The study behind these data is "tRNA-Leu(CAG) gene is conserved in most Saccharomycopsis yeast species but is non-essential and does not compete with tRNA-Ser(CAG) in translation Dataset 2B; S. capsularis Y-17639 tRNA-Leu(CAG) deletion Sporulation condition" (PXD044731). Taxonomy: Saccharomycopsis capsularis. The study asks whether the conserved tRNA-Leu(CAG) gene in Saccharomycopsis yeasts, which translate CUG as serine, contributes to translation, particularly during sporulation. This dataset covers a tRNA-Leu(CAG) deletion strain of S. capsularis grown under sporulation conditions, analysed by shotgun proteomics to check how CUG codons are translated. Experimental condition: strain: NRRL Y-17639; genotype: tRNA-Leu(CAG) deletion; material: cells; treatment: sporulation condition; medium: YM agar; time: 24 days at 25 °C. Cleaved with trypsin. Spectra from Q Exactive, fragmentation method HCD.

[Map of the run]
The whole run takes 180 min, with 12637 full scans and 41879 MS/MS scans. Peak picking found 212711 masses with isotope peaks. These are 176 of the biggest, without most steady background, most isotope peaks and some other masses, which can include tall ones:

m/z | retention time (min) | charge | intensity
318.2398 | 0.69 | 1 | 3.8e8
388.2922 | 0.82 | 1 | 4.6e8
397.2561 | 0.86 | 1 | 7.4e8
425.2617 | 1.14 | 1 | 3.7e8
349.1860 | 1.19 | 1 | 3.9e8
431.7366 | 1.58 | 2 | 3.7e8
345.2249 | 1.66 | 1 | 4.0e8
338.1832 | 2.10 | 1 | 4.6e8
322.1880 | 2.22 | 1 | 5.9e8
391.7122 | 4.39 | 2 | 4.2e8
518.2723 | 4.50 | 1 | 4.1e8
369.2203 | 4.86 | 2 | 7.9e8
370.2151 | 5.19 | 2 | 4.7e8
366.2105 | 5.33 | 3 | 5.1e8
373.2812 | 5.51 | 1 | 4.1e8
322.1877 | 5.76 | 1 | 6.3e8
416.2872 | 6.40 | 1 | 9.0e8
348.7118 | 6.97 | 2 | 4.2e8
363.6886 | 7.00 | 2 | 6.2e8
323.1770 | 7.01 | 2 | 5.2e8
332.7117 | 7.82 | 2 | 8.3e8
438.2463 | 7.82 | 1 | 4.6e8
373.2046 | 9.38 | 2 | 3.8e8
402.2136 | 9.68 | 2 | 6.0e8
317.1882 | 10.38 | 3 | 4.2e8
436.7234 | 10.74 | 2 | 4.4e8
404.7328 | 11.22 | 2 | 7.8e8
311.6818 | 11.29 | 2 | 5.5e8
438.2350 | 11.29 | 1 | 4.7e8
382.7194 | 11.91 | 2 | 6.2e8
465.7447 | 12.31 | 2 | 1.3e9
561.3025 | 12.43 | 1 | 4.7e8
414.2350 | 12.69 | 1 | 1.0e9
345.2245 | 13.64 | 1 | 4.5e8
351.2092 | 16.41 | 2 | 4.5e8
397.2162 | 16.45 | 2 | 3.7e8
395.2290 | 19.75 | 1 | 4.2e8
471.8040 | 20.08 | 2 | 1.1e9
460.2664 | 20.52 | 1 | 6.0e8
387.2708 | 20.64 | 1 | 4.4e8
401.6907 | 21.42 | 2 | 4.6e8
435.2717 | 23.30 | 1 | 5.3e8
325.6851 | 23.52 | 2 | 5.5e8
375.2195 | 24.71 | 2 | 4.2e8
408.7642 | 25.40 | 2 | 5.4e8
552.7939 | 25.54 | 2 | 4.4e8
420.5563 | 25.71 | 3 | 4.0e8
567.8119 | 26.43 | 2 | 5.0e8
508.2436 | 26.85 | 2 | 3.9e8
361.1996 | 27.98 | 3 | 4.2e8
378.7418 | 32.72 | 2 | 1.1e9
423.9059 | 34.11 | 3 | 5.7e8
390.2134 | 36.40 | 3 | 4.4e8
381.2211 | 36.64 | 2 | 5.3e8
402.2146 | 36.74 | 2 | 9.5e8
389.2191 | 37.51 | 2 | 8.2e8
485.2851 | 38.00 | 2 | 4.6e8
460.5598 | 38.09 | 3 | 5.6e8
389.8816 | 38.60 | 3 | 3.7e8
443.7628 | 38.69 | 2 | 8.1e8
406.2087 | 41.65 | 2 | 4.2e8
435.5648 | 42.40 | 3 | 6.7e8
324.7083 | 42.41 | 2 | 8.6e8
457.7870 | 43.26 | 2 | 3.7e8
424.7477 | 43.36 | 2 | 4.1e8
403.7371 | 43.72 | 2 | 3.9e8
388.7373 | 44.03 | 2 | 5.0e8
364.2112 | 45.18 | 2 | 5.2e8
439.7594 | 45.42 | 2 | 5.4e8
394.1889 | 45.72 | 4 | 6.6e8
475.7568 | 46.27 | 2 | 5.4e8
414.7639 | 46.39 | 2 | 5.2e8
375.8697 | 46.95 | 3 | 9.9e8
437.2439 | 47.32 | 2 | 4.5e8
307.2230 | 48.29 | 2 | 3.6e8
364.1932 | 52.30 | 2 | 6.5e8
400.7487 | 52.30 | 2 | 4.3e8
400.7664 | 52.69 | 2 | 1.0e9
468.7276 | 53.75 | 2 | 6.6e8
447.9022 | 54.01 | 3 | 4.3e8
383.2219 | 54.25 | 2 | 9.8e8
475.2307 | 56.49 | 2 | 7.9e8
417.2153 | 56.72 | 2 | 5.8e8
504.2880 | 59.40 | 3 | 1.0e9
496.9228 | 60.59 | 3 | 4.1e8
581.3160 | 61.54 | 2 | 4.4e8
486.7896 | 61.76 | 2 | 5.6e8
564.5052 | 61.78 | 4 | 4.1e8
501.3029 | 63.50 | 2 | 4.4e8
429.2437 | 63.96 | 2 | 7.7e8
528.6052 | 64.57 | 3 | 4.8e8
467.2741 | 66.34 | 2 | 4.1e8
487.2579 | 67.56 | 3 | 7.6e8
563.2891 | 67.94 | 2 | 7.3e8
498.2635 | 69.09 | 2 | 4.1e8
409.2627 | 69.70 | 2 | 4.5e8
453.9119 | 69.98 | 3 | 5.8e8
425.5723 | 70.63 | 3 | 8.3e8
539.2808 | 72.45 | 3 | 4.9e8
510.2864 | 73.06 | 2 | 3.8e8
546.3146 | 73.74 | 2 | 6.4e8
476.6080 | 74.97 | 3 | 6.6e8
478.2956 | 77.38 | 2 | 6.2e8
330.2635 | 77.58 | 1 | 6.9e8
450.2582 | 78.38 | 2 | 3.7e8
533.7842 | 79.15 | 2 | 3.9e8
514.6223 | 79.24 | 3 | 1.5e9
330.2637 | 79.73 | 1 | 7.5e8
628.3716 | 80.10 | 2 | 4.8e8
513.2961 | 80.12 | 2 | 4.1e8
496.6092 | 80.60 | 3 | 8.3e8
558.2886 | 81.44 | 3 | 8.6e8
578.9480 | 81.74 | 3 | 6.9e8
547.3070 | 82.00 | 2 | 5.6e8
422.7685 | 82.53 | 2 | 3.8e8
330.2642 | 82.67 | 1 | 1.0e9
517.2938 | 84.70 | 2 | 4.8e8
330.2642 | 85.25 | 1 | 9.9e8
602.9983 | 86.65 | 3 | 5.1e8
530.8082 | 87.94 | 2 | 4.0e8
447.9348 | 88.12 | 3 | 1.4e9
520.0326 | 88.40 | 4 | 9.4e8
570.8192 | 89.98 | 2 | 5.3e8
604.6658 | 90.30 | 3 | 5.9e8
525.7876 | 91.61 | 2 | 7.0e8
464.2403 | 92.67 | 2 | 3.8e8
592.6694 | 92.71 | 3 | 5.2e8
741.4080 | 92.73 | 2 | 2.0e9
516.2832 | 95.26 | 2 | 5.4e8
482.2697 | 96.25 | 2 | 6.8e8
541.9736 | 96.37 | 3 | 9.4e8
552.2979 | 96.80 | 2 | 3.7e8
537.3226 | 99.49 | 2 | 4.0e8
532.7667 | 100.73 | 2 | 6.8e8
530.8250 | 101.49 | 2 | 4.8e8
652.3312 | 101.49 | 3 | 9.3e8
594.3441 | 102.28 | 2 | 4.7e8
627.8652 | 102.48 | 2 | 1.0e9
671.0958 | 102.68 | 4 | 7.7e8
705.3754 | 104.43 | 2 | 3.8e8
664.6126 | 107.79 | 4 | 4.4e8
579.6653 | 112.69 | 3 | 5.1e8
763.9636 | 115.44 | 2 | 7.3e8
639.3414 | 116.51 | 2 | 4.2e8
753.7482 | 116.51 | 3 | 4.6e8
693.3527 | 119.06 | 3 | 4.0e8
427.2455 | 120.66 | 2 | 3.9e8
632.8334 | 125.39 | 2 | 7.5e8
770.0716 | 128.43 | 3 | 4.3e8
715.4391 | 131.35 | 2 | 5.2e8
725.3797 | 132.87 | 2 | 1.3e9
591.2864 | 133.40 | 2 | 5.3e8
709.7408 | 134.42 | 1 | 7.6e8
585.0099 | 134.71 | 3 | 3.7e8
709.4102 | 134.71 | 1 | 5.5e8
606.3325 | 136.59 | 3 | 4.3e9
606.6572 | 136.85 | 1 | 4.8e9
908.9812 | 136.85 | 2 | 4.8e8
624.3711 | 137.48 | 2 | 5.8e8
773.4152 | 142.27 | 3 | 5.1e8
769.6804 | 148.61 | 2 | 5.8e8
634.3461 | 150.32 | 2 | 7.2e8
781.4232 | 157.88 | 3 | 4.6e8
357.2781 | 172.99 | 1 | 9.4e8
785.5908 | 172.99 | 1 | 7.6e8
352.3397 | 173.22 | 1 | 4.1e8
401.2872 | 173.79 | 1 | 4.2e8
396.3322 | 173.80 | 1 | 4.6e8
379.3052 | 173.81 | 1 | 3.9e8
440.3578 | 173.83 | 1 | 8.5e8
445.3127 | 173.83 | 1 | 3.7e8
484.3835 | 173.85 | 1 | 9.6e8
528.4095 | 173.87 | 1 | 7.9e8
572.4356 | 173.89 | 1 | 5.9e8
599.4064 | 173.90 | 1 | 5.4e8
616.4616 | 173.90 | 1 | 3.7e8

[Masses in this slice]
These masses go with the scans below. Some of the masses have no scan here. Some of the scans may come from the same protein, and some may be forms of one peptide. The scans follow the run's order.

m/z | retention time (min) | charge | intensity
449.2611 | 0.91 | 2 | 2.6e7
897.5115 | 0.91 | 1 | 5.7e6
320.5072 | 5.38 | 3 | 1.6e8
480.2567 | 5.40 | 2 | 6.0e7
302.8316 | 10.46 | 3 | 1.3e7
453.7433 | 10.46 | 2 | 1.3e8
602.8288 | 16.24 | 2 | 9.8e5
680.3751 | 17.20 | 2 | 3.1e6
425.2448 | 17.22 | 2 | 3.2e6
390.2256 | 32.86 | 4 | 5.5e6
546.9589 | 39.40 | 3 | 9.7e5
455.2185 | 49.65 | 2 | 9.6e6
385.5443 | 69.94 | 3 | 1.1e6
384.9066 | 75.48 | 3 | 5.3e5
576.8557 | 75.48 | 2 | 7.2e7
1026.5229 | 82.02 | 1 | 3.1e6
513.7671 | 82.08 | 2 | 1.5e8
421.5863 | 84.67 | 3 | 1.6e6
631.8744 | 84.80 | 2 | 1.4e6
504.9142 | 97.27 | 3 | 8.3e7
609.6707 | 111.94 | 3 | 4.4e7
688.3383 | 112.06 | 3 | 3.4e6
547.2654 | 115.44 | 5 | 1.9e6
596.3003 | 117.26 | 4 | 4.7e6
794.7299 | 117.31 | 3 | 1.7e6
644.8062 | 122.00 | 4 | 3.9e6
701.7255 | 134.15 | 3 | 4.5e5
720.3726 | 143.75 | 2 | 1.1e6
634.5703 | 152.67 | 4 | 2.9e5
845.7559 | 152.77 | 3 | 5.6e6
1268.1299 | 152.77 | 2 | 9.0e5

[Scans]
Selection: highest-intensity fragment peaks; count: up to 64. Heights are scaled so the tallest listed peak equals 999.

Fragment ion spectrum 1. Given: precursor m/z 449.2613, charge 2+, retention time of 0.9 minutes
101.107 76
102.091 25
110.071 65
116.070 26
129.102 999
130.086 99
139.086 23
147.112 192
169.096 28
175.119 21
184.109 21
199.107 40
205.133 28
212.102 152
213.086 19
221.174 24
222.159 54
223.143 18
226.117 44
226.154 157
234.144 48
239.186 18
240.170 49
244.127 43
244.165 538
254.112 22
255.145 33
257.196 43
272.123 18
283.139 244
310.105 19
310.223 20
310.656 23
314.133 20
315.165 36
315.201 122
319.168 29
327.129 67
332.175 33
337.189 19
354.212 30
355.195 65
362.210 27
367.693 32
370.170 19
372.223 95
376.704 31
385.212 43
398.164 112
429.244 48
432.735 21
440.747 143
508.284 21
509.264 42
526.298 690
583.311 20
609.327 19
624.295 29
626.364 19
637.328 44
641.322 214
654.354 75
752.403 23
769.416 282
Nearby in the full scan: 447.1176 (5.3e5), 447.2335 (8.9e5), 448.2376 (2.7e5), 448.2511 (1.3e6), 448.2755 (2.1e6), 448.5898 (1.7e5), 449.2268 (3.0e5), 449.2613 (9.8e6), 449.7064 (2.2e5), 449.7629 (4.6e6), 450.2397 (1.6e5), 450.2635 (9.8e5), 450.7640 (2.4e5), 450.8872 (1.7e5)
Fragment annotation:
y1-H2O: 129.102
y5: 526.298
y2: 244.165
y7: 769.416
int. PNA: 283.139
y6: 641.322
y1: 147.112
y2-H2O: 226.154
int. PN: 212.102
precursor-NH3++: 440.747
y3: 315.201
int. DPNA: 398.164
y1-NH3: 130.086
b3: 372.223
a1: 101.107
b6: 654.354
int. DPN: 327.129
b3-NH3: 355.195
b2-NH3: 240.170
y4: 429.244
b6-NH3: 637.328
int. KD: 244.127
b2: 257.196
y7++: 385.212
b7-NH3++: 367.693
b3-H2O: 354.212
y6-NH3: 624.295
b6-NH3++: 319.168
int. AP: 169.096
int. PN-CO: 184.109
int. DP: 213.086
a6: 626.364
b2-H2O: 239.186
Sequence: KKDPNAPK
Chance of being right: 0.99
Competing matches: none
From: High-mobility group nucleosome-binding protein (DASC09_008580, A0AAV5QFM2, Saccharomycopsis crataegensis)

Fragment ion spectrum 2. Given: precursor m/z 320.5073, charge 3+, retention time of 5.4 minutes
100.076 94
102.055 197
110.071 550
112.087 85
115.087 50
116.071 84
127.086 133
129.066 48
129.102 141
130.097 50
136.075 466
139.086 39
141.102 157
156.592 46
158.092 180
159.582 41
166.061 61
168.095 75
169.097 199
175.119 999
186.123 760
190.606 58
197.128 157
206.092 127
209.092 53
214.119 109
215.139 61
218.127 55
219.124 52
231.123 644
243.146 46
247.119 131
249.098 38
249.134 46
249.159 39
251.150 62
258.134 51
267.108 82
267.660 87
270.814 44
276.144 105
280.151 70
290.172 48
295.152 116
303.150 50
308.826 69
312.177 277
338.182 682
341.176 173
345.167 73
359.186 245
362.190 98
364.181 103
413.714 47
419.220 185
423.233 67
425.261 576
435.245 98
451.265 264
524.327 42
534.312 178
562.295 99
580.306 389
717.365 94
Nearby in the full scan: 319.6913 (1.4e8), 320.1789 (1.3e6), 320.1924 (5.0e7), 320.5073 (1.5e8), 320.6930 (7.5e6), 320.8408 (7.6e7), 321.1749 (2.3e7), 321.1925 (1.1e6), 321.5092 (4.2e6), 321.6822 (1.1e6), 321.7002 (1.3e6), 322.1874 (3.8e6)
Fragment annotation:
y1: 175.119
y2: 338.182
imm. H: 110.071
imm. Y: 136.075
y4: 580.306
y3: 451.265
y5++: 359.186
imm. E: 102.055
y1-NH3: 158.092
y4-H2O: 562.295
b3-H2O: 362.190
y5: 717.365
imm. R-NH3: 112.087
int. HE: 267.108
y6++: 423.233
b3++: 190.606
b2: 243.146
int. HE-H2O: 249.098
Sequence: NKHEIYR
Chance of being right: 0.99
Competing matches: none
From: RP21 (DASC09_045360, A0AAV5QR40, Saccharomycopsis crataegensis)

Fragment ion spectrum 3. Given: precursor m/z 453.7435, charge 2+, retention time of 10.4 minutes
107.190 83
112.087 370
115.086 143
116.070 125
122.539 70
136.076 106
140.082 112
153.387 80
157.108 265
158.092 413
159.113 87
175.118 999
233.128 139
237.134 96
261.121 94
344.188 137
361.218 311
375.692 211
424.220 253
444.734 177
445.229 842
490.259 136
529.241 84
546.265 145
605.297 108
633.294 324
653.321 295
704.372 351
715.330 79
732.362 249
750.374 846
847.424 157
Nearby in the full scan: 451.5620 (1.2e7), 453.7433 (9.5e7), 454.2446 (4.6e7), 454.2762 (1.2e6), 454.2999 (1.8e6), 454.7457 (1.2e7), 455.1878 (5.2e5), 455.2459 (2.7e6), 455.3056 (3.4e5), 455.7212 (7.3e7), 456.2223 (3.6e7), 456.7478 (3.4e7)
Fragment annotation:
y1: 175.118
y6: 750.374
precursor-NH3++: 445.229
y1-NH3: 158.092
imm. R-NH3: 112.087
a6: 704.372
b5: 633.294
y3: 361.218
y5: 653.321
y1-H2O: 157.108
b6: 732.362
y6++: 375.692
precursor-H2O++: 444.734
b4: 546.265
int. PY-CO: 233.128
y3-NH3: 344.188
y4: 490.259
a5: 605.297
imm. Y: 136.076
b2-NH3: 237.134
int. PY: 261.121
b4-NH3: 529.241
b6-NH3: 715.330
Sequence: RPYESVR
Chance of being right: 0.99
Competing matches: none
From: RP21 (DASC09_045360, A0AAV5QR40, Saccharomycopsis crataegensis)

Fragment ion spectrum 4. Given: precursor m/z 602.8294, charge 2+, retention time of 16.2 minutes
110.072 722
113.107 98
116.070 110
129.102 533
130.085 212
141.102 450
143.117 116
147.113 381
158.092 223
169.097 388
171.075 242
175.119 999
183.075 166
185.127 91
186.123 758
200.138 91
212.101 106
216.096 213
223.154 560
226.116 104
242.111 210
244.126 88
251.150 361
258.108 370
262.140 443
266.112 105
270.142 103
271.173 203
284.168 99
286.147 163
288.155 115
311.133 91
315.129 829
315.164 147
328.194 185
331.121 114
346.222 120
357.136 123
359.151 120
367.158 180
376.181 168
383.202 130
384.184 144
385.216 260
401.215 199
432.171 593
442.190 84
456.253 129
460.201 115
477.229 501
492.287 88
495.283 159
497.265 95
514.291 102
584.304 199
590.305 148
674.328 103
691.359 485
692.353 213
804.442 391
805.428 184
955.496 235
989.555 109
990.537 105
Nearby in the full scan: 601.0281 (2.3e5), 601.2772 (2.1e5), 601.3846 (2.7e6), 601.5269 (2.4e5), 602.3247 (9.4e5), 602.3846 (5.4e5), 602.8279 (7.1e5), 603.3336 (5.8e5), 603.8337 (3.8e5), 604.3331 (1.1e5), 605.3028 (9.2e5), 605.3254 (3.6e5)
Fragment annotation:
y1-H2O: 129.102
y4: 477.229
y6: 691.359
y2: 262.140
y7: 804.442
y1: 147.113
b2: 216.096
y1-NH3: 130.085
b3: 401.215
y3: 376.181
y8++: 495.283
y5: 590.305
b3-NH3: 384.184
b3-H2O: 383.202
y3-NH3: 359.151
y4-NH3: 460.201
int. TND: 331.121
y8: 989.555
y6-NH3: 674.328
b4: 514.291
b4-NH3: 497.265
y2-H2O: 244.126
Sequence: TNK[Carbamidomethyl]ITITNDK
Chance of being right: 0.90
Competing matches: none
From: Hsp70 family chaperone (DASC09_012550, A0AAV5QHI8, Saccharomycopsis crataegensis)

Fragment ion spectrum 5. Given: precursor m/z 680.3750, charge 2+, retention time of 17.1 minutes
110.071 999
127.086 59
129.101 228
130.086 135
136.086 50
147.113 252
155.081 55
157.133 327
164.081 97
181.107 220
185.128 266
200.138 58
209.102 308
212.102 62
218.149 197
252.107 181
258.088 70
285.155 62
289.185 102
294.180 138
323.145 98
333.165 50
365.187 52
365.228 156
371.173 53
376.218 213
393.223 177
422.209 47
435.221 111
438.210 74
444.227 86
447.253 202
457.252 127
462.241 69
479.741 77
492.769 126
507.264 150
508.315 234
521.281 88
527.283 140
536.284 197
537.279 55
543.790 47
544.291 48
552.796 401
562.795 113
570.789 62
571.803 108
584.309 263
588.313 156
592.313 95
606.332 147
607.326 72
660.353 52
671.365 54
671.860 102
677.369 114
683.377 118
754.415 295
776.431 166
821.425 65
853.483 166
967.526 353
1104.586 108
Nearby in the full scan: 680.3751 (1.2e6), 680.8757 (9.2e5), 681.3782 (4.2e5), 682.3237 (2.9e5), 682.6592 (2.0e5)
Fragment annotation:
imm. H: 110.071
y11++: 552.796
y10: 967.526
a2: 157.133
int. AH: 209.102
y8: 754.415
b2: 185.128
y6: 584.309
y1: 147.113
y1-H2O: 129.101
int. AH-CO: 181.107
y4: 376.218
y5: 447.253
y2: 218.149
b11++: 536.284
int. HN: 252.107
b4: 393.223
b8: 776.431
y9: 853.483
y12++: 588.313
a4: 365.228
b5: 507.264
b6: 606.332
b11-H2O++: 527.283
y1-NH3: 130.086
b9++: 457.252
b10++: 492.769
y7: 683.377
b7: 677.369
b12-H2O++: 562.795
y11: 1104.586
b12++: 571.803
y3: 289.185
precursor-NH3++: 671.860
int. AHN: 323.145
b13++: 607.326
int. NVA: 285.155
y2-H2O: 200.138
precursor-H2O++: 671.365
y11-H2O++ M+1: 544.291
int. AHNV: 422.209
y11-H2O++: 543.790
Sequence: ALAHNVAVHASAAK
Chance of being right: 0.99
Competing matches: none
From: a variant or close relative of Catalase (DASC09_003310, A0AAV5QE31, Saccharomycopsis crataegensis)

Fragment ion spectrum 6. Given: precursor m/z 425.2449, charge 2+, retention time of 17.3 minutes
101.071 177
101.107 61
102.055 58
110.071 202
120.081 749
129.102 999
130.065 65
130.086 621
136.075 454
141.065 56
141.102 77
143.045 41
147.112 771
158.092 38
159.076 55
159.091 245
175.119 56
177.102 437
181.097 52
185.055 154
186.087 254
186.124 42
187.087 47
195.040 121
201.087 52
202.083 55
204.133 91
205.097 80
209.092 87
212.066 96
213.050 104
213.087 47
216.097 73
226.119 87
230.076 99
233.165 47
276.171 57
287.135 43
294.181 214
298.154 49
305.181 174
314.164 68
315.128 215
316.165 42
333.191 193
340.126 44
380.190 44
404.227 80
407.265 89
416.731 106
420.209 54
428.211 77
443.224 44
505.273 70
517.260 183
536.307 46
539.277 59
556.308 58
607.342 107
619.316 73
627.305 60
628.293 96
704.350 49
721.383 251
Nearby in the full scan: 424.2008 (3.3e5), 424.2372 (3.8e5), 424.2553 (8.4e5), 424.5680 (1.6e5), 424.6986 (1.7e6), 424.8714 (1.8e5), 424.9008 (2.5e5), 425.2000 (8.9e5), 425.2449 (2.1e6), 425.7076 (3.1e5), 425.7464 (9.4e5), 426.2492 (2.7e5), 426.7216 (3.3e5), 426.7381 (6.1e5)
Fragment annotation:
y1-H2O: 129.102
y1: 147.112
imm. F: 120.081
y1-NH3: 130.086
y6: 721.383
int. NAE: 315.128
y2: 294.181
y5: 607.342
precursor-NH3++: 416.731
y3: 407.265
b2-NH3: 226.119
int. NAEL: 428.211
a1: 101.107
b5-NH3: 539.277
b5: 556.308
imm. E: 102.055
y2-H2O: 276.171
y4: 536.307
b4: 443.224
Sequence: KNAELFK
Chance of being right: 0.99
Competing matches: none
From: Glc8 protein (DASC09_007460, A0AAV5QFP3, Saccharomycopsis crataegensis)

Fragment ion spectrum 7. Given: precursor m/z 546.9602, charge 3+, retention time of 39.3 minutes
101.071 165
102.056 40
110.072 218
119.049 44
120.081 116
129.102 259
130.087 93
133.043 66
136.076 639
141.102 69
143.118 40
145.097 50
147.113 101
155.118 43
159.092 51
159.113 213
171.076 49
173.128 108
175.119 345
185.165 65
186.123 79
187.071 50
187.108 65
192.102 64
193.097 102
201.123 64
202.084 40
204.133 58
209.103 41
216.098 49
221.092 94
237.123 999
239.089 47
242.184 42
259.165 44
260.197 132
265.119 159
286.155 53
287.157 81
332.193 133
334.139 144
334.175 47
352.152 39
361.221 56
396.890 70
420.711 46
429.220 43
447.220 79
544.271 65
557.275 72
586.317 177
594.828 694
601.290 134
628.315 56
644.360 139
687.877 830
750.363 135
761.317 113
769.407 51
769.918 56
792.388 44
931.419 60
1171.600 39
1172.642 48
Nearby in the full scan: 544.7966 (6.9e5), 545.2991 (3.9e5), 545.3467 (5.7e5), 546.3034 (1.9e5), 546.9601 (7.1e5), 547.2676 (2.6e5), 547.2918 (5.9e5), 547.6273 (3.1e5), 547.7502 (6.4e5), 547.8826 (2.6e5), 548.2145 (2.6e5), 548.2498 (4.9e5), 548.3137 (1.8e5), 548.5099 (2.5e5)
Fragment annotation:
a2: 237.123
y11++: 687.877
y9++: 594.828
imm. Y: 136.076
y1: 175.119
int. SV-CO: 159.113
y9-NH3++: 586.317
b2: 265.119
b3-H2O: 334.139
y10++: 644.360
int. SV: 187.108
y3: 361.221
y12++: 769.407
imm. E: 102.056
b3: 352.152
Sequence: TYSVPK[Carbamidomethyl]RPYESVR
Chance of being right: 0.65
Competing matches: none
From: RP21 (DASC09_045360, A0AAV5QR40, Saccharomycopsis crataegensis), if the peptide is right

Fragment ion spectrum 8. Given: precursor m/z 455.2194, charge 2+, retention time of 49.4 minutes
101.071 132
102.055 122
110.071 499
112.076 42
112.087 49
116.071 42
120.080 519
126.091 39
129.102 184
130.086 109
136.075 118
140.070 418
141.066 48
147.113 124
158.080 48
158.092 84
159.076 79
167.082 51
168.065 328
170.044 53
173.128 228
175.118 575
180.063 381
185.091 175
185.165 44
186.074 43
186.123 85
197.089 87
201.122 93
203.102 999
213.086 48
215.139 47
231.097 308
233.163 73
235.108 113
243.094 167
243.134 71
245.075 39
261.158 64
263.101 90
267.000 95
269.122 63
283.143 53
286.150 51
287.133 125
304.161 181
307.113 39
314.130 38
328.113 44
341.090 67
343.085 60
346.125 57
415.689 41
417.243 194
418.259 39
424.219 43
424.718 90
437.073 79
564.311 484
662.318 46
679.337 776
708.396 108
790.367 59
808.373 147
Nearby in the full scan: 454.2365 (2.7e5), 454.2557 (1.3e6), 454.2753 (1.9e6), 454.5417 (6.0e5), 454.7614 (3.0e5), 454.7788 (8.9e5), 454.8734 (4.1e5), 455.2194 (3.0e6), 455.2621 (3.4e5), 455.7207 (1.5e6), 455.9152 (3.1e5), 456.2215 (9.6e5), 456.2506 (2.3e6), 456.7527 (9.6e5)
Fragment annotation:
a2: 203.102
y5: 679.337
y1: 175.118
imm. F: 120.080
y4: 564.311
b2: 231.097
y3: 417.243
y2: 304.161
y6: 808.373
y2-NH3: 287.133
imm. E: 102.055
int. DF-CO: 235.108
int. DF: 263.101
y1-NH3: 158.092
int. FL-CO: 233.163
int. LE: 243.134
int. FL: 261.158
y6-H2O: 790.367
b3: 346.125
y2-H2O: 286.150
imm. R-NH3: 112.087
b2-H2O: 213.086
int. LE-CO: 215.139
y5-NH3: 662.318
b3-H2O: 328.113
int. ED: 245.075
Sequence: TEDFLER
Chance of being right: 0.99
Competing matches: none
From: RP21 (DASC09_045360, A0AAV5QR40, Saccharomycopsis crataegensis)

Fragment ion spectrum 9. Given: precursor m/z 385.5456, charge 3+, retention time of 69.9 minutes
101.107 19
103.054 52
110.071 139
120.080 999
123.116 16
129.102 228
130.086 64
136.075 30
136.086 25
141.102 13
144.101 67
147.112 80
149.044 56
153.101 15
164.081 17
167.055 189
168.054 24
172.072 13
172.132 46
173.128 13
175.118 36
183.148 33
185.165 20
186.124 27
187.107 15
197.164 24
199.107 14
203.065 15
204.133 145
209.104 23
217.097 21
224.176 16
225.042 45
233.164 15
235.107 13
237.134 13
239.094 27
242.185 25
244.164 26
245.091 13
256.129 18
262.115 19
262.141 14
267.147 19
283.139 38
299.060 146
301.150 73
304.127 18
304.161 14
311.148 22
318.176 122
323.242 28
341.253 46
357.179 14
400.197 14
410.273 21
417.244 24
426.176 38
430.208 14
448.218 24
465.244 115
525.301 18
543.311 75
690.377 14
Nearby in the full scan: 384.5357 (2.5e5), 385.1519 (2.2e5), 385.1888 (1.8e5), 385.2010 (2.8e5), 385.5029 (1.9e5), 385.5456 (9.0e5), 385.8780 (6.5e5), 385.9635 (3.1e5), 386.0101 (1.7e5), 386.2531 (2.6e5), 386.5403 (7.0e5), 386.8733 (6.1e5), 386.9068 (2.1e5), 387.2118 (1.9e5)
Fragment annotation:
imm. F: 120.080
y1-H2O: 129.102
y2: 204.133
y3: 318.176
y4: 465.244
y1: 147.112
b5: 543.311
y3-NH3: 301.150
y1-NH3: 130.086
b3: 341.253
b3-H2O: 323.242
y2-H2O: 186.124
b2: 242.185
y4-NH3: 448.218
b4-H2O: 410.273
int. FN: 262.115
a1: 101.107
b5-H2O: 525.301
b2-H2O: 224.176
int. SD: 203.065
y2-NH3: 187.107
b6: 690.377
int. NG: 172.072
Sequence: KLVSDFFNGK
Chance of being right: 0.99
Competing matches: none
From: a variant or close relative of Hsp70 family chaperone (DASC09_012550, A0AAV5QHI8, Saccharomycopsis crataegensis)

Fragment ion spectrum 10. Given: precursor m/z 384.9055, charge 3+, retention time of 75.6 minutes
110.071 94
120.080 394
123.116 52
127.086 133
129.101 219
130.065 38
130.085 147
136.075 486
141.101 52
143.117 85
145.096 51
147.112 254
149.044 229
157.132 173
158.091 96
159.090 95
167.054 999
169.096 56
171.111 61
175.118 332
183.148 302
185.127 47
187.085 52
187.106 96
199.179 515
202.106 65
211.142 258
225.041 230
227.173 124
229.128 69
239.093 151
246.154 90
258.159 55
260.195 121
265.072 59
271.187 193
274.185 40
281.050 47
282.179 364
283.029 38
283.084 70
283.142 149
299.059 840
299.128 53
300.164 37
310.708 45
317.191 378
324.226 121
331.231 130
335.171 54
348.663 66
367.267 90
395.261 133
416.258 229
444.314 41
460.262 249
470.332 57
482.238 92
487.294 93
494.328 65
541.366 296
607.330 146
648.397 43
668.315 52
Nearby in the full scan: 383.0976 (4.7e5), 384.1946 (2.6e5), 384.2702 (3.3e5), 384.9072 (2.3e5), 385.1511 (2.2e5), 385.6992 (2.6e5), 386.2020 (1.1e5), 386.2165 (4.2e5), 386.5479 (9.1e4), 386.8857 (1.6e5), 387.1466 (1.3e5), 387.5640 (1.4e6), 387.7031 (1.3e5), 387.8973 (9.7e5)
Fragment annotation:
y3: 317.191
b3: 282.179
y1: 175.118
y4: 416.258
b4: 395.261
y1-NH3: 158.091
y5: 487.294
a4: 367.267
y2: 246.154
y2-NH3: 229.128
b5: 494.328
b2: 169.096
a2: 141.101
b7-H2O: 648.397
y3-NH3: 300.164
Sequence: APILVATAVAAR
Chance of being right: 0.90
Competing matches: none
From: RNA helicase (DASC09_000610, A0AAV5QD93, Saccharomycopsis crataegensis)

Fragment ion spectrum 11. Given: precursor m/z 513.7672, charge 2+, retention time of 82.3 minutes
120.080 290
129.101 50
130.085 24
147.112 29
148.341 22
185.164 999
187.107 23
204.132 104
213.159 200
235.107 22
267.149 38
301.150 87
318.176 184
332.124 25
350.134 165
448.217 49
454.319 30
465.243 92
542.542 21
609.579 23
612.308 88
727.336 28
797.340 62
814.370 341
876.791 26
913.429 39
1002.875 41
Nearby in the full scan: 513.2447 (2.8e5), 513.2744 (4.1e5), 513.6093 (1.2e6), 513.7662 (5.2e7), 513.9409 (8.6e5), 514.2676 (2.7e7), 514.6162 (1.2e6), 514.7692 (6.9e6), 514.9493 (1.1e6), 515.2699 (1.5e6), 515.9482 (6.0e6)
Relative to scan 9, this peptide measures about 128.10 Da lighter. Shared peaks include that scan's y1, y2, y3 and y4. Shifted by that mass: scan 9's b3 to 213.159 (b2 here).
Fragment annotation:
a2: 185.164
y7: 814.370
imm. F: 120.080
b2: 213.159
y3: 318.176
int. SDF: 350.134
y2: 204.132
y4: 465.243
y5: 612.308
y3-NH3: 301.150
y7-NH3: 797.340
y1-H2O: 129.101
y4-NH3: 448.217
y8: 913.429
y1: 147.112
y6: 727.336
int. SDF-H2O: 332.124
y1-NH3: 130.085
y2-NH3: 187.107
Sequence: LVSDFFNGK
Chance of being right: 0.99
Competing matches: none
From: a variant or close relative of Hsp70 family chaperone (DASC09_012550, A0AAV5QHI8, Saccharomycopsis crataegensis)

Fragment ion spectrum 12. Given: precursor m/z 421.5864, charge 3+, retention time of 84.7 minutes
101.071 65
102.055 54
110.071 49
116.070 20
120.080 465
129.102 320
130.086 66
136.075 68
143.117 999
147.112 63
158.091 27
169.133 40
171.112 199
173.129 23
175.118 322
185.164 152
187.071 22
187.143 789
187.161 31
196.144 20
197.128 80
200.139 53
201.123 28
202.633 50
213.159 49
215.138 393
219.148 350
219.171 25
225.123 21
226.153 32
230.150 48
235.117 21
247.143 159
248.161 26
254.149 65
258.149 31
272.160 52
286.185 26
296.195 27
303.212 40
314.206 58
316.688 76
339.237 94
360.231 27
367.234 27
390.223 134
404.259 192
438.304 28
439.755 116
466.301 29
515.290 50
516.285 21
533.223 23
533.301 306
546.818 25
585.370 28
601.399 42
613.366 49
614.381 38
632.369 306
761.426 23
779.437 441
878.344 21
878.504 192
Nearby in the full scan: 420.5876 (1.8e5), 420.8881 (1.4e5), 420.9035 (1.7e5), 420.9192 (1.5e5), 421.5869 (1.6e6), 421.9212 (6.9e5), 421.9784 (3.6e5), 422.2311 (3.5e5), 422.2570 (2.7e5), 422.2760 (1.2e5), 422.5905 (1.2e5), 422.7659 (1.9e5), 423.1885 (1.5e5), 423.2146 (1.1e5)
Fragment annotation:
a2: 143.117
int. LT-CO: 187.143
imm. F: 120.080
y6: 779.437
int. LT: 215.138
int. VF-CO: 219.148
y1: 175.118
y4: 533.301
y5: 632.369
b2: 171.112
y3: 404.259
y7: 878.504
int. VF: 247.143
int. LV-CO: 185.164
y6++: 390.223
y7++: 439.755
int. LT-H2O: 197.128
y5++: 316.688
b3-H2O: 254.149
int. TLV: 314.206
imm. E: 102.055
b3: 272.160
y4-H2O: 515.290
y3++: 202.633
b6-H2O: 613.366
int. LV: 213.159
int. TK: 230.150
y2: 303.212
y4-H2O++: 258.149
b5-H2O: 466.301
b4-H2O: 367.234
int. TLV-H2O: 296.195
y1-NH3: 158.091
y2-NH3: 286.185
y9++: 546.818
y6-H2O: 761.426
Sequence: GLTLVFVETKR
Chance of being right: 0.99
Competing matches: none
From: RNA helicase (DASC09_000610, A0AAV5QD93, Saccharomycopsis crataegensis)

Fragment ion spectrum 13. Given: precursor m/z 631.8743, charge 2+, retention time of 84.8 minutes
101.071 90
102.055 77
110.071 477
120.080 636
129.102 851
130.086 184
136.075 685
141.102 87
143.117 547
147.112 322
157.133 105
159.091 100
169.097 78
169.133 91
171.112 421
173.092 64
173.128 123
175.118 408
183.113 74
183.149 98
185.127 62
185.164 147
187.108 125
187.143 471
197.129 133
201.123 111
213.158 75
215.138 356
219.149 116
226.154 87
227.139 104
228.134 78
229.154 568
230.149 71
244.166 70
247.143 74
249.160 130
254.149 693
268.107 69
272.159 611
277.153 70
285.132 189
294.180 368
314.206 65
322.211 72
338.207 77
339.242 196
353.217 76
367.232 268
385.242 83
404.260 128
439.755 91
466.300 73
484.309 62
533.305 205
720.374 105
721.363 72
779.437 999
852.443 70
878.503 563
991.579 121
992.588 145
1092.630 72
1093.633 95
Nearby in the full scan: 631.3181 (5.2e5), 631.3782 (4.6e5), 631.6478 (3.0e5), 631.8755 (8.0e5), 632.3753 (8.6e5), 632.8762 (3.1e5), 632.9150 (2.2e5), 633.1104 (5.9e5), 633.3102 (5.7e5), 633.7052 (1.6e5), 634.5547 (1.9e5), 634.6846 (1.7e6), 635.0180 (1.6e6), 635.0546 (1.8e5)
Same neutral mass as scan 12, at another charge and at about the same time. Recurring here: scan 12's b2, b3, y1, y3, y4, y6, y7 and y7++.
Fragment annotation:
y6: 779.437
b3-H2O: 254.149
imm. F: 120.080
b3: 272.159
y7: 878.503
a2: 143.117
int. LT-CO: 187.143
b2: 171.112
y1: 175.118
int. LT: 215.138
b4-H2O: 367.232
y4: 533.305
int. LV-CO: 185.164
y8 M+1: 992.588
int. LT-H2O: 197.129
y3: 404.260
y8: 991.579
int. VF-CO: 219.149
y9 M+1: 1093.633
y7++: 439.755
b4: 385.242
imm. E: 102.055
int. LV: 213.158
int. VF: 247.143
b5-H2O: 466.300
y9: 1092.630
int. TK: 230.149
a3: 244.166
int. TLV: 314.206
b5: 484.309
Sequence: GLTLVFVETKR
Chance of being right: 0.99
Competing matches: none
From: RNA helicase (DASC09_000610, A0AAV5QD93, Saccharomycopsis crataegensis)

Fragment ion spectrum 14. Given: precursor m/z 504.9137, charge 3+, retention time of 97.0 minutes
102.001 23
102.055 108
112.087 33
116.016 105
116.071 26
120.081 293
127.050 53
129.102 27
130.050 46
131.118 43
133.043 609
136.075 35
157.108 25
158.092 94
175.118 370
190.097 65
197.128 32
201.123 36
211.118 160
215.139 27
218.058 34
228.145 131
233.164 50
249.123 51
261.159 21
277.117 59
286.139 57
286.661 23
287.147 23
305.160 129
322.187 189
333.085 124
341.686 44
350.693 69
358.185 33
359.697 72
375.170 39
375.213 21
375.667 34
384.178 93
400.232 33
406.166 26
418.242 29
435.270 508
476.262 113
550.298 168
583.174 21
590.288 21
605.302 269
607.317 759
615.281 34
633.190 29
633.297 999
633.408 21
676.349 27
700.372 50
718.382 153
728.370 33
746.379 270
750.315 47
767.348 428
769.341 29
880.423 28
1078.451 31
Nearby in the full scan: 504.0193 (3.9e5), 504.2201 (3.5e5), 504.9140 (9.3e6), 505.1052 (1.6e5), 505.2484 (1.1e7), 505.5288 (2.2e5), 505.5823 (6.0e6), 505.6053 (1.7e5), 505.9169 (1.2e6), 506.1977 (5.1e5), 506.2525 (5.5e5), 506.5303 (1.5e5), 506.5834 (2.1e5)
Fragment annotation:
b5: 633.297
y5: 607.317
imm. C(cam): 133.043
y3: 435.270
y6: 767.348
y1: 175.118
imm. F: 120.081
b6: 746.379
a5: 605.302
y2: 322.187
y4: 550.298
b2-NH3: 211.118
a6: 718.382
b2: 228.145
y2-NH3: 305.160
int. C[Carbamidomethyl]GD: 333.085
imm. E: 102.055
y1-NH3: 158.092
y6++: 384.178
int. FE: 277.117
int. GDL: 286.139
int. FE-CO: 249.123
int. LF-CO: 233.164
y6-NH3: 750.315
y6-H2O++: 375.170
y6-NH3++: 375.667
b5-H2O: 615.281
int. C[Carbamidomethyl]G: 218.058
b6-H2O: 728.370
imm. R-NH3: 112.087
b3-NH3: 358.185
b9: 1078.451
y3-NH3: 418.242
y1-H2O: 157.108
int. LF: 261.159
b3: 375.213
y5-NH3: 590.288
Sequence: ARFEELC[Carbamidomethyl]GDLFR
Chance of being right: 0.99
Competing matches: none
From: Hsp70 family chaperone (DASC09_012550, A0AAV5QHI8, Saccharomycopsis crataegensis)

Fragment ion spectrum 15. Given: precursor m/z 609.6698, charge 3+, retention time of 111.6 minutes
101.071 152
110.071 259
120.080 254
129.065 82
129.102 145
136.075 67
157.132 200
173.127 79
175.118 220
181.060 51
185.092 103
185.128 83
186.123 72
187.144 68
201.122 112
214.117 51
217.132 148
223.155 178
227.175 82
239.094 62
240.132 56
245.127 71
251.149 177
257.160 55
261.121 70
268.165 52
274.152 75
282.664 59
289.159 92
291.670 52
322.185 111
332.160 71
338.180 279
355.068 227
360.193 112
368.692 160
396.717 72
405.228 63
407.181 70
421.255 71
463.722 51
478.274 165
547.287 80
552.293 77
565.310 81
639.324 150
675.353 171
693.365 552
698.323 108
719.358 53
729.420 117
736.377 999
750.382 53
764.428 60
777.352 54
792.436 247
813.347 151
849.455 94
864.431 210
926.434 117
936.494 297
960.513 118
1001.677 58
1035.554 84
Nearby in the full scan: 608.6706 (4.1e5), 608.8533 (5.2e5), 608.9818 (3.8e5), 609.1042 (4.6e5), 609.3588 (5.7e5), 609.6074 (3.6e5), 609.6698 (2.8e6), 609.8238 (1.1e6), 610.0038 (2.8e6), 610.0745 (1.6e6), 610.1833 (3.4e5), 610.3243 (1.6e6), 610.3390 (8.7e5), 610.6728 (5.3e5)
Fragment annotation:
y6: 736.377
b7: 693.365
y8: 936.494
b7-H2O++: 338.180
imm. H: 110.071
imm. F: 120.080
b8: 792.436
y1: 175.118
int. IA-CO: 157.132
a2: 223.155
b2: 251.149
y12++: 675.353
b5: 478.274
y6++: 368.692
imm. Q: 101.071
y5: 639.324
b10-H2O: 960.513
int. SI: 201.122
b3: 322.185
int. PS: 185.092
y7: 849.455
y9: 1035.554
int. IA: 185.128
b6: 565.310
b6-H2O: 547.287
int. SI-CO: 173.127
y4: 552.293
b6-H2O++: 274.152
b8++: 396.717
b4: 421.255
int. PSF: 332.160
y3: 405.228
y2-NH3: 257.160
y6-NH3: 719.358
Sequence: HIAVGSQVVSIPSFMVR
Chance of being right: 0.99
Competing matches: none
From: RP21 (DASC09_045360, A0AAV5QR40, Saccharomycopsis crataegensis)

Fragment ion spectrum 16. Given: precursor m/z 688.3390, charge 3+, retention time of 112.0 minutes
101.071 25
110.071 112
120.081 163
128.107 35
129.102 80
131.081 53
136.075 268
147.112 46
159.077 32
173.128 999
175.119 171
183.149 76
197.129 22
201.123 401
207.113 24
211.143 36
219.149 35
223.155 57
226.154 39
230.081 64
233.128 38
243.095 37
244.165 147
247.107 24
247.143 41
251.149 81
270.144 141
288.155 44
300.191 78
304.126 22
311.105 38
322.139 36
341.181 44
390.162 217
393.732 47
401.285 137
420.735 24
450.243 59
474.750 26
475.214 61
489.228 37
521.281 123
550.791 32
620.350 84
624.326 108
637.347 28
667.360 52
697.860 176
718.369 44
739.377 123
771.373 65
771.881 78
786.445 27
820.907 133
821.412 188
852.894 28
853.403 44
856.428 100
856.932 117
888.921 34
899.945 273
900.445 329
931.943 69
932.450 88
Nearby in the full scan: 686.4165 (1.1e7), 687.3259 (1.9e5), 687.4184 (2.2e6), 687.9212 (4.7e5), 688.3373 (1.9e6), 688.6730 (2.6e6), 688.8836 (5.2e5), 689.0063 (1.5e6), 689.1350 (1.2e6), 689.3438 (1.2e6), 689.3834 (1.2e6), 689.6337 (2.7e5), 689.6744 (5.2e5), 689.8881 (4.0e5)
Fragment annotation:
a2: 173.128
b2: 201.123
y15-CH4SO++ M+1: 900.445
y15-CH4SO++: 899.945
imm. Y: 136.075
y11++: 697.860
y1: 175.119
imm. F: 120.081
b3-H2O: 270.144
y12-CH4SO++: 739.377
y10++: 624.326
y15++ M+1: 932.450
y12++ M+1: 771.881
y15++: 931.943
y12++: 771.373
int. SA-CO: 131.081
y6++: 393.732
b3: 288.155
b4-H2O: 341.181
int. YM[Oxidation]: 311.105
int. SAY: 322.139
int. SA: 159.077
y9++: 550.791
int. SAY-H2O: 304.126
Sequence: SLSAYM[Oxidation]FFANENRD[Methyl]IVR
Chance of being right: 0.55
Competing matches: SLSAYM[Oxidation]FFANENR[Methyl]DIVR (0.30)
From: High-mobility group nucleosome-binding protein (DASC09_008580, A0AAV5QFM2, Saccharomycopsis crataegensis)

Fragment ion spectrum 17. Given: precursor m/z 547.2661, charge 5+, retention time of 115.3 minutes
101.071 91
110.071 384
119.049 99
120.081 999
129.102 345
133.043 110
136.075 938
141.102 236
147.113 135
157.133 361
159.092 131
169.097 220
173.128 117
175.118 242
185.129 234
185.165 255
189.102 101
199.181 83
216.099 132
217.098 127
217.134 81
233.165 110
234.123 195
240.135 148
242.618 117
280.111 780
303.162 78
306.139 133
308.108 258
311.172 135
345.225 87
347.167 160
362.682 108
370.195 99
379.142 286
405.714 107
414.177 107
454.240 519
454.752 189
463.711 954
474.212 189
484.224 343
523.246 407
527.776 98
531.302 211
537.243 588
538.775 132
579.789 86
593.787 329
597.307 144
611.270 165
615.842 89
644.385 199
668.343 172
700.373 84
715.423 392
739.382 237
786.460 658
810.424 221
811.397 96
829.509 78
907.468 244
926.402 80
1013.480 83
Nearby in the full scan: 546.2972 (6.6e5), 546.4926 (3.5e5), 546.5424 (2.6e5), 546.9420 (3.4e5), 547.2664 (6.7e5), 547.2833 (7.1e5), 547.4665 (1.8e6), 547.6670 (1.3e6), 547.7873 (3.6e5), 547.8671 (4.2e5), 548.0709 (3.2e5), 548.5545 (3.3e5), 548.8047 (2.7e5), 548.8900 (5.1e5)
Fragment annotation:
imm. F: 120.081
b8++: 463.711
imm. Y: 136.075
b9++: 537.243
y9++: 454.240
imm. H: 110.071
int. AI-CO: 157.133
y4: 484.224
b10++: 593.787
y9: 907.468
y1: 175.118
y7: 739.382
int. PA-CO: 141.102
int. AI: 185.129
y8: 810.424
int. PA: 169.097
b4: 474.212
y6: 668.343
b5: 611.270
y3: 347.167
int. PAA: 240.135
y5: 597.307
int. PAAA: 311.172
b5++: 306.139
int. SQ: 216.099
y4++: 242.618
b6++: 362.682
y8++: 405.714
y7++: 370.195
y10++: 527.776
imm. Q: 101.071
b8: 926.402
y9+++: 303.162
Sequence: RMADHLSDFLYSQNFPAAAIHGDR
Chance of being right: 0.99
Competing matches: none
From: RNA helicase (DASC09_000610, A0AAV5QD93, Saccharomycopsis crataegensis)

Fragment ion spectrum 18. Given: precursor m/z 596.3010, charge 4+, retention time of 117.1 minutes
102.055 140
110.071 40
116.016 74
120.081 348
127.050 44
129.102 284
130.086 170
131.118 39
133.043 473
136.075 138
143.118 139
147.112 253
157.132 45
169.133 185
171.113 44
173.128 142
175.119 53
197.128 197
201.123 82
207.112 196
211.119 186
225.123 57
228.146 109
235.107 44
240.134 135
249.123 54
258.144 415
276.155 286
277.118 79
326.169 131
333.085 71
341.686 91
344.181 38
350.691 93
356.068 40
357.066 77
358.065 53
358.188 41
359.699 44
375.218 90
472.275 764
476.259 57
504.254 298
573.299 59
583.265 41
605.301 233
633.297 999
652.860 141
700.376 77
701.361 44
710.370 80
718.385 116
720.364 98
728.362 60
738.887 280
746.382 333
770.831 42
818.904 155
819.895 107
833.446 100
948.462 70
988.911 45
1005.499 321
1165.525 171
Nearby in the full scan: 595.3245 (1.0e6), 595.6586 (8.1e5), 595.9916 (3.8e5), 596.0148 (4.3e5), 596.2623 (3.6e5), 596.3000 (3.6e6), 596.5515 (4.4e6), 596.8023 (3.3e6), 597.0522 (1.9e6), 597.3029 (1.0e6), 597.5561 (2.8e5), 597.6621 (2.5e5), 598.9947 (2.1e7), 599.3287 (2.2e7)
Against scan 14, this peptide measures about 869.46 Da heavier. The peaks in common include scan 14's b2, b3, b5 and b6. Moved by the same mass, divided by the ion's charge: that scan's y6++ to 818.904 (y14++ here).
Fragment annotation:
b5: 633.297
y4: 472.275
imm. C(cam): 133.043
y2-H2O: 258.144
imm. F: 120.081
b6: 746.382
b4: 504.254
y2: 276.155
y1-H2O: 129.102
y13++: 738.887
y1: 147.112
a5: 605.301
int. PV: 197.128
b2-NH3: 211.119
int. PV-CO: 169.133
y1-NH3: 130.086
y14++: 818.904
y11++: 652.860
imm. E: 102.055
int. LDP: 326.169
a6: 718.385
b2: 228.146
y6++: 350.691
y6-H2O++: 341.686
b3: 375.218
y12++: 710.370
int. FE: 277.118
y6: 700.376
int. C[Carbamidomethyl]GD: 333.085
b6-H2O: 728.362
a4: 476.259
int. FE-CO: 249.123
y12-H2O++: 701.361
b3-NH3: 358.188
Sequence: ARFEELC[Carbamidomethyl]GDLFRSTLDPVEK
Chance of being right: 0.99
Competing matches: none
From: Hsp70 family chaperone (DASC09_012550, A0AAV5QHI8, Saccharomycopsis crataegensis)

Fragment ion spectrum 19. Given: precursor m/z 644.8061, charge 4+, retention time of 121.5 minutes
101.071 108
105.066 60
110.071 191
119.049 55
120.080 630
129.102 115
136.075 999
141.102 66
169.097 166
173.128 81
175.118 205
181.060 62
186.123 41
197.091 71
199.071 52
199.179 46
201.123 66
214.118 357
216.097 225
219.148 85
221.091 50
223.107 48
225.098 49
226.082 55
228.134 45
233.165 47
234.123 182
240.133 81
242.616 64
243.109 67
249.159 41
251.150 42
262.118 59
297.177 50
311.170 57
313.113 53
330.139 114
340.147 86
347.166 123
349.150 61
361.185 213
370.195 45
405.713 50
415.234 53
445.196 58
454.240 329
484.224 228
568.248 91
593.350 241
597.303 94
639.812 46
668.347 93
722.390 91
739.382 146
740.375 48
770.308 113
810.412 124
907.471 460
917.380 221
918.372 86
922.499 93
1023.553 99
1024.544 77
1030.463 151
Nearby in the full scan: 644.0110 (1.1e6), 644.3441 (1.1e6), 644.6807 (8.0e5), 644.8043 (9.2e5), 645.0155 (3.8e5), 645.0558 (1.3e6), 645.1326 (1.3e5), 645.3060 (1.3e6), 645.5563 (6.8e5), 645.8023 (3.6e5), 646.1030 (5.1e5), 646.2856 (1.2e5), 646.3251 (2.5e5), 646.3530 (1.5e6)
Compared with scan 17, this peptide measures about 156.10 Da lighter. Recurring here: that scan's y5, y6, y7, y7++, y8, y8++, y9 and y9++. Shifted by that mass: that scan's b8 to 770.308 (b7 here).
Fragment annotation:
imm. Y: 136.075
imm. F: 120.080
y9: 907.471
int. AAA: 214.118
y9++: 454.240
y4: 484.224
int. SQ: 216.097
b8: 917.380
y1: 175.118
imm. H: 110.071
int. NF-CO: 234.123
int. PA: 169.097
b9: 1030.463
y7: 739.382
y8: 810.412
y3: 347.166
y3-NH3: 330.139
b7: 770.308
imm. Q: 101.071
y5: 597.303
y6: 668.347
b5: 568.248
int. PAA: 240.133
int. LS-CO: 173.128
int. QN: 243.109
int. PA-CO: 141.102
int. LS: 201.123
y4++: 242.616
int. NF: 262.118
int. PAAA: 311.170
y8++: 405.713
y12-H2O++: 639.812
y7++: 370.195
int. HL: 251.150
Sequence: MADHLSDFLYSQNFPAAAIHGDR
Chance of being right: 0.99
Competing matches: none
From: RNA helicase (DASC09_000610, A0AAV5QD93, Saccharomycopsis crataegensis)

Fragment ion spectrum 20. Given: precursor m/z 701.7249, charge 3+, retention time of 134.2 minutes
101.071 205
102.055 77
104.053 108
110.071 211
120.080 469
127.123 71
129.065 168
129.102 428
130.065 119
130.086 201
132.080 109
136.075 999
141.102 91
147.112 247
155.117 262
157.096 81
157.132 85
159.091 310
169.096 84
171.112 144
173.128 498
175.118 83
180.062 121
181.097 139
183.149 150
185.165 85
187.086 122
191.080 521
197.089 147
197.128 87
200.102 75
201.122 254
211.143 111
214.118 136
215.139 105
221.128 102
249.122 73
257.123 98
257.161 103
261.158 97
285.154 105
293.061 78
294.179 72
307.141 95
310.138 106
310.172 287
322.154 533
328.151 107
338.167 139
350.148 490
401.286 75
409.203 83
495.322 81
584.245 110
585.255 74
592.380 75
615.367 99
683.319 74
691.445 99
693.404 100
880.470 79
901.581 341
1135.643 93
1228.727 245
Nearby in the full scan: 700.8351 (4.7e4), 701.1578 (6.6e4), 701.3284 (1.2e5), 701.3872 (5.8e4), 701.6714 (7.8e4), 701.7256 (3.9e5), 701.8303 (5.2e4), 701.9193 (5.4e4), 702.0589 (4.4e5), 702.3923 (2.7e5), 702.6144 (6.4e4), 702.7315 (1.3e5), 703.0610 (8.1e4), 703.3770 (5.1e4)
Fragment annotation:
imm. Y: 136.075
a2: 322.154
b2: 350.148
imm. F: 120.080
y1-H2O: 129.102
y7: 901.581
imm. W: 159.091
y1: 147.112
y10: 1228.727
imm. Q: 101.071
y1-NH3: 130.086
int. GVG: 214.118
int. PTE: 328.151
int. PTE-H2O: 310.138
int. GVGA: 285.154
y5: 691.445
int. GAQ: 257.123
int. PIVK[Carbamidomethyl]: 495.322
imm. E: 102.055
y4: 592.380
y2: 294.179
Sequence: YWLGVGAQPTEPIVK[Carbamidomethyl]LFK
Chance of being right: 0.40
Competing matches: none
From: Mitochondrial 37S ribosomal protein (DASC09_022110, A0AAV5QJM3, Saccharomycopsis crataegensis), if the peptide is right

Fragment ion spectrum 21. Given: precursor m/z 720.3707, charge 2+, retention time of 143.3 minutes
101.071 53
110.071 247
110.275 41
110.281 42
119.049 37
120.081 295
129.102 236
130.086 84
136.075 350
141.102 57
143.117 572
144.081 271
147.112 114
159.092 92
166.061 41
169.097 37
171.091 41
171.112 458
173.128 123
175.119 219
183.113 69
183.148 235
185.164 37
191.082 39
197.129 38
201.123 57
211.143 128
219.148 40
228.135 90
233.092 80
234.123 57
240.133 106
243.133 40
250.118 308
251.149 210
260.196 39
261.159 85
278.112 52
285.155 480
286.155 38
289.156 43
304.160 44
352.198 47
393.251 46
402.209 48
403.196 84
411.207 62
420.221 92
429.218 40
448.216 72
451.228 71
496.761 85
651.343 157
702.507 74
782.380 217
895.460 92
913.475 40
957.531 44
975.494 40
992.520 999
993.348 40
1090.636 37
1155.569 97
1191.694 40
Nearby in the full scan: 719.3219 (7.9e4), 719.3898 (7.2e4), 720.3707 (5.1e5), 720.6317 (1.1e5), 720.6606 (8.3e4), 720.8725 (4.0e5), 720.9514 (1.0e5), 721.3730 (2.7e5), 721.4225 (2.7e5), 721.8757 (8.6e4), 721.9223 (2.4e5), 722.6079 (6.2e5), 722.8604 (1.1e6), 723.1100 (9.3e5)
Fragment annotation:
y8: 992.520
a2: 143.117
b3: 285.155
b2: 171.112
imm. Y: 136.075
int. NY-CO: 250.118
imm. F: 120.081
int. PI-CO: 183.148
y1: 175.119
y6: 782.380
y5: 651.343
int. PI: 211.143
int. SL-CO: 173.128
y9: 1155.569
y7: 895.460
a4: 420.221
int. LN: 228.135
y8++: 496.761
int. LF: 261.159
b4: 448.216
y3: 451.228
int. SL-H2O: 183.113
int. SL: 201.123
int. NY: 278.112
y2: 304.160
y8-NH3: 975.494
int. PIMS: 429.218
y2-H2O: 286.155
Sequence: GLNYPIMSLFER
Chance of being right: 0.99
Competing matches: none
From: ethanolamine-phosphate cytidylyltransferase (DASC09_017290, A0AAV5QI48, Saccharomycopsis crataegensis)

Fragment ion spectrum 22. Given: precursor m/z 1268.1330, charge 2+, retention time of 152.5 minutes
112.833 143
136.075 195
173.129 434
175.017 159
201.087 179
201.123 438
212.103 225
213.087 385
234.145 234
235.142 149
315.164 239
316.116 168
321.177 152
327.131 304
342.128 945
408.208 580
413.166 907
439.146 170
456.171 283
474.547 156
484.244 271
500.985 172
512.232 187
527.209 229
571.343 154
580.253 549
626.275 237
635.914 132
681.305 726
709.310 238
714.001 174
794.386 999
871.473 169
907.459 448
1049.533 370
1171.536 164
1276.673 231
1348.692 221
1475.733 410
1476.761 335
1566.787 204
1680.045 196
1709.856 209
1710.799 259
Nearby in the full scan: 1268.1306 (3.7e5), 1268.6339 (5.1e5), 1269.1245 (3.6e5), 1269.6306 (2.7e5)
Fragment annotation:
y8: 794.386
int. PDE: 342.128
int. PDEA: 413.166
y7: 681.305
y4: 408.208
y6: 580.253
y9: 907.459
b2: 201.123
a2: 173.129
int. PD: 213.087
y11: 1049.533
int. NPD: 327.131
int. NPDE: 456.171
b3: 315.164
b7-H2O: 709.310
y2: 234.145
y13: 1276.673
int. NP: 212.103
y18: 1709.856
imm. Y: 136.075
int. PDEAV: 512.232
int. EA: 201.087
b12-NH3: 1171.536
y3: 321.177
Sequence: SINPDEAVAYGAAVQAAILTGDSSSK
Chance of being right: 0.90
Competing matches: none
From: Hsp70 family chaperone (DASC09_012550, A0AAV5QHI8, Saccharomycopsis crataegensis)

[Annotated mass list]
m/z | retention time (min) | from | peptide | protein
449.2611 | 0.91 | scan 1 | KKDPNAPK | High-mobility group nucleosome-binding protein (A0AAV5QFM2)
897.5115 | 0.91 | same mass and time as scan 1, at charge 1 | KKDPNAPK | High-mobility group nucleosome-binding protein (A0AAV5QFM2)
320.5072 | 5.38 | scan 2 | NKHEIYR | RP21 (A0AAV5QR40)
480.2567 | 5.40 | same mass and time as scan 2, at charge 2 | NKHEIYR | RP21 (A0AAV5QR40)
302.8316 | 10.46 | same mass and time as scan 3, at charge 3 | RPYESVR | RP21 (A0AAV5QR40)
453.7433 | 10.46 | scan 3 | RPYESVR | RP21 (A0AAV5QR40)
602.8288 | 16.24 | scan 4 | TNK[Carbamidomethyl]ITITNDK | Hsp70 family chaperone (A0AAV5QHI8)
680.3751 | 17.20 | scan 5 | ALAHNVAVHASAAK | a variant or close relative of Catalase (A0AAV5QE31)
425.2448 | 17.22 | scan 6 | KNAELFK | Glc8 protein (A0AAV5QFP3)
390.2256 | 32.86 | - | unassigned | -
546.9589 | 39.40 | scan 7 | TYSVPK[Carbamidomethyl]RPYESVR (uncertain) | RP21 (A0AAV5QR40), if the peptide is right
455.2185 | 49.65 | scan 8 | TEDFLER | RP21 (A0AAV5QR40)
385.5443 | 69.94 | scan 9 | KLVSDFFNGK | a variant or close relative of Hsp70 family chaperone (A0AAV5QHI8)
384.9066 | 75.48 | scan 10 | APILVATAVAAR | RNA helicase (A0AAV5QD93)
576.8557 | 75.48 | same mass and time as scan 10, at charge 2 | APILVATAVAAR | RNA helicase (A0AAV5QD93)
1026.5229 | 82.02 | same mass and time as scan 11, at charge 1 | LVSDFFNGK | a variant or close relative of Hsp70 family chaperone (A0AAV5QHI8)
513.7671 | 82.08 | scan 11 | LVSDFFNGK | a variant or close relative of Hsp70 family chaperone (A0AAV5QHI8)
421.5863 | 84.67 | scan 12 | GLTLVFVETKR | RNA helicase (A0AAV5QD93)
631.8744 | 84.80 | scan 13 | GLTLVFVETKR | RNA helicase (A0AAV5QD93)
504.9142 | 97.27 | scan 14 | ARFEELC[Carbamidomethyl]GDLFR | Hsp70 family chaperone (A0AAV5QHI8)
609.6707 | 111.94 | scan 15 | HIAVGSQVVSIPSFMVR | RP21 (A0AAV5QR40)
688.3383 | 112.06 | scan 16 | SLSAYM[Oxidation]FFANENRD[Methyl]IVR (site uncertain) | High-mobility group nucleosome-binding protein (A0AAV5QFM2)
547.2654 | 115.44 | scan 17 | RMADHLSDFLYSQNFPAAAIHGDR | RNA helicase (A0AAV5QD93)
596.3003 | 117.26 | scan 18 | ARFEELC[Carbamidomethyl]GDLFRSTLDPVEK | Hsp70 family chaperone (A0AAV5QHI8)
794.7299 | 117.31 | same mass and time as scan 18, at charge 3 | ARFEELC[Carbamidomethyl]GDLFRSTLDPVEK | Hsp70 family chaperone (A0AAV5QHI8)
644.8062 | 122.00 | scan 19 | MADHLSDFLYSQNFPAAAIHGDR | RNA helicase (A0AAV5QD93)
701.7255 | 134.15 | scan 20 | YWLGVGAQPTEPIVK[Carbamidomethyl]LFK (only a guess) | Mitochondrial 37S ribosomal protein (A0AAV5QJM3), if the peptide is right
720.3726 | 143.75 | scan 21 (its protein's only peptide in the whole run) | GLNYPIMSLFER | ethanolamine-phosphate cytidylyltransferase (A0AAV5QI48) (rests on one peptide)
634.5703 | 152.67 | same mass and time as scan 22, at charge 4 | SINPDEAVAYGAAVQAAILTGDSSSK | Hsp70 family chaperone (A0AAV5QHI8)
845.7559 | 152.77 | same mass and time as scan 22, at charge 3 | SINPDEAVAYGAAVQAAILTGDSSSK | Hsp70 family chaperone (A0AAV5QHI8)
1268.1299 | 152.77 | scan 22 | SINPDEAVAYGAAVQAAILTGDSSSK | Hsp70 family chaperone (A0AAV5QHI8)

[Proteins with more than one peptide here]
- Scans 1 and 16: 2 peptides of High-mobility group nucleosome-binding protein (DASC09_008580, A0AAV5QFM2, Saccharomycopsis crataegensis). These scans cover residues 15-22 and 24-40 of its 99 residues.
- Scans 2, 3, 8 and 15: 4 peptides of RP21 (DASC09_045360, A0AAV5QR40, Saccharomycopsis crataegensis). These scans cover residues 17-23, 38-44, 101-107 and 133-149 of its 187 residues. Scan 7 may belong here too.
- Scans 4, 9, 11, 14, 18 and 22: 6 peptides of Hsp70 family chaperone (DASC09_012550, A0AAV5QHI8, Saccharomycopsis crataegensis) or of its close relatives.
- Scans 10, 12, 13, 17 and 19: 4 peptides of RNA helicase (DASC09_000610, A0AAV5QD93, Saccharomycopsis crataegensis). These scans cover residues 418-451 and 468-479 of its 652 residues.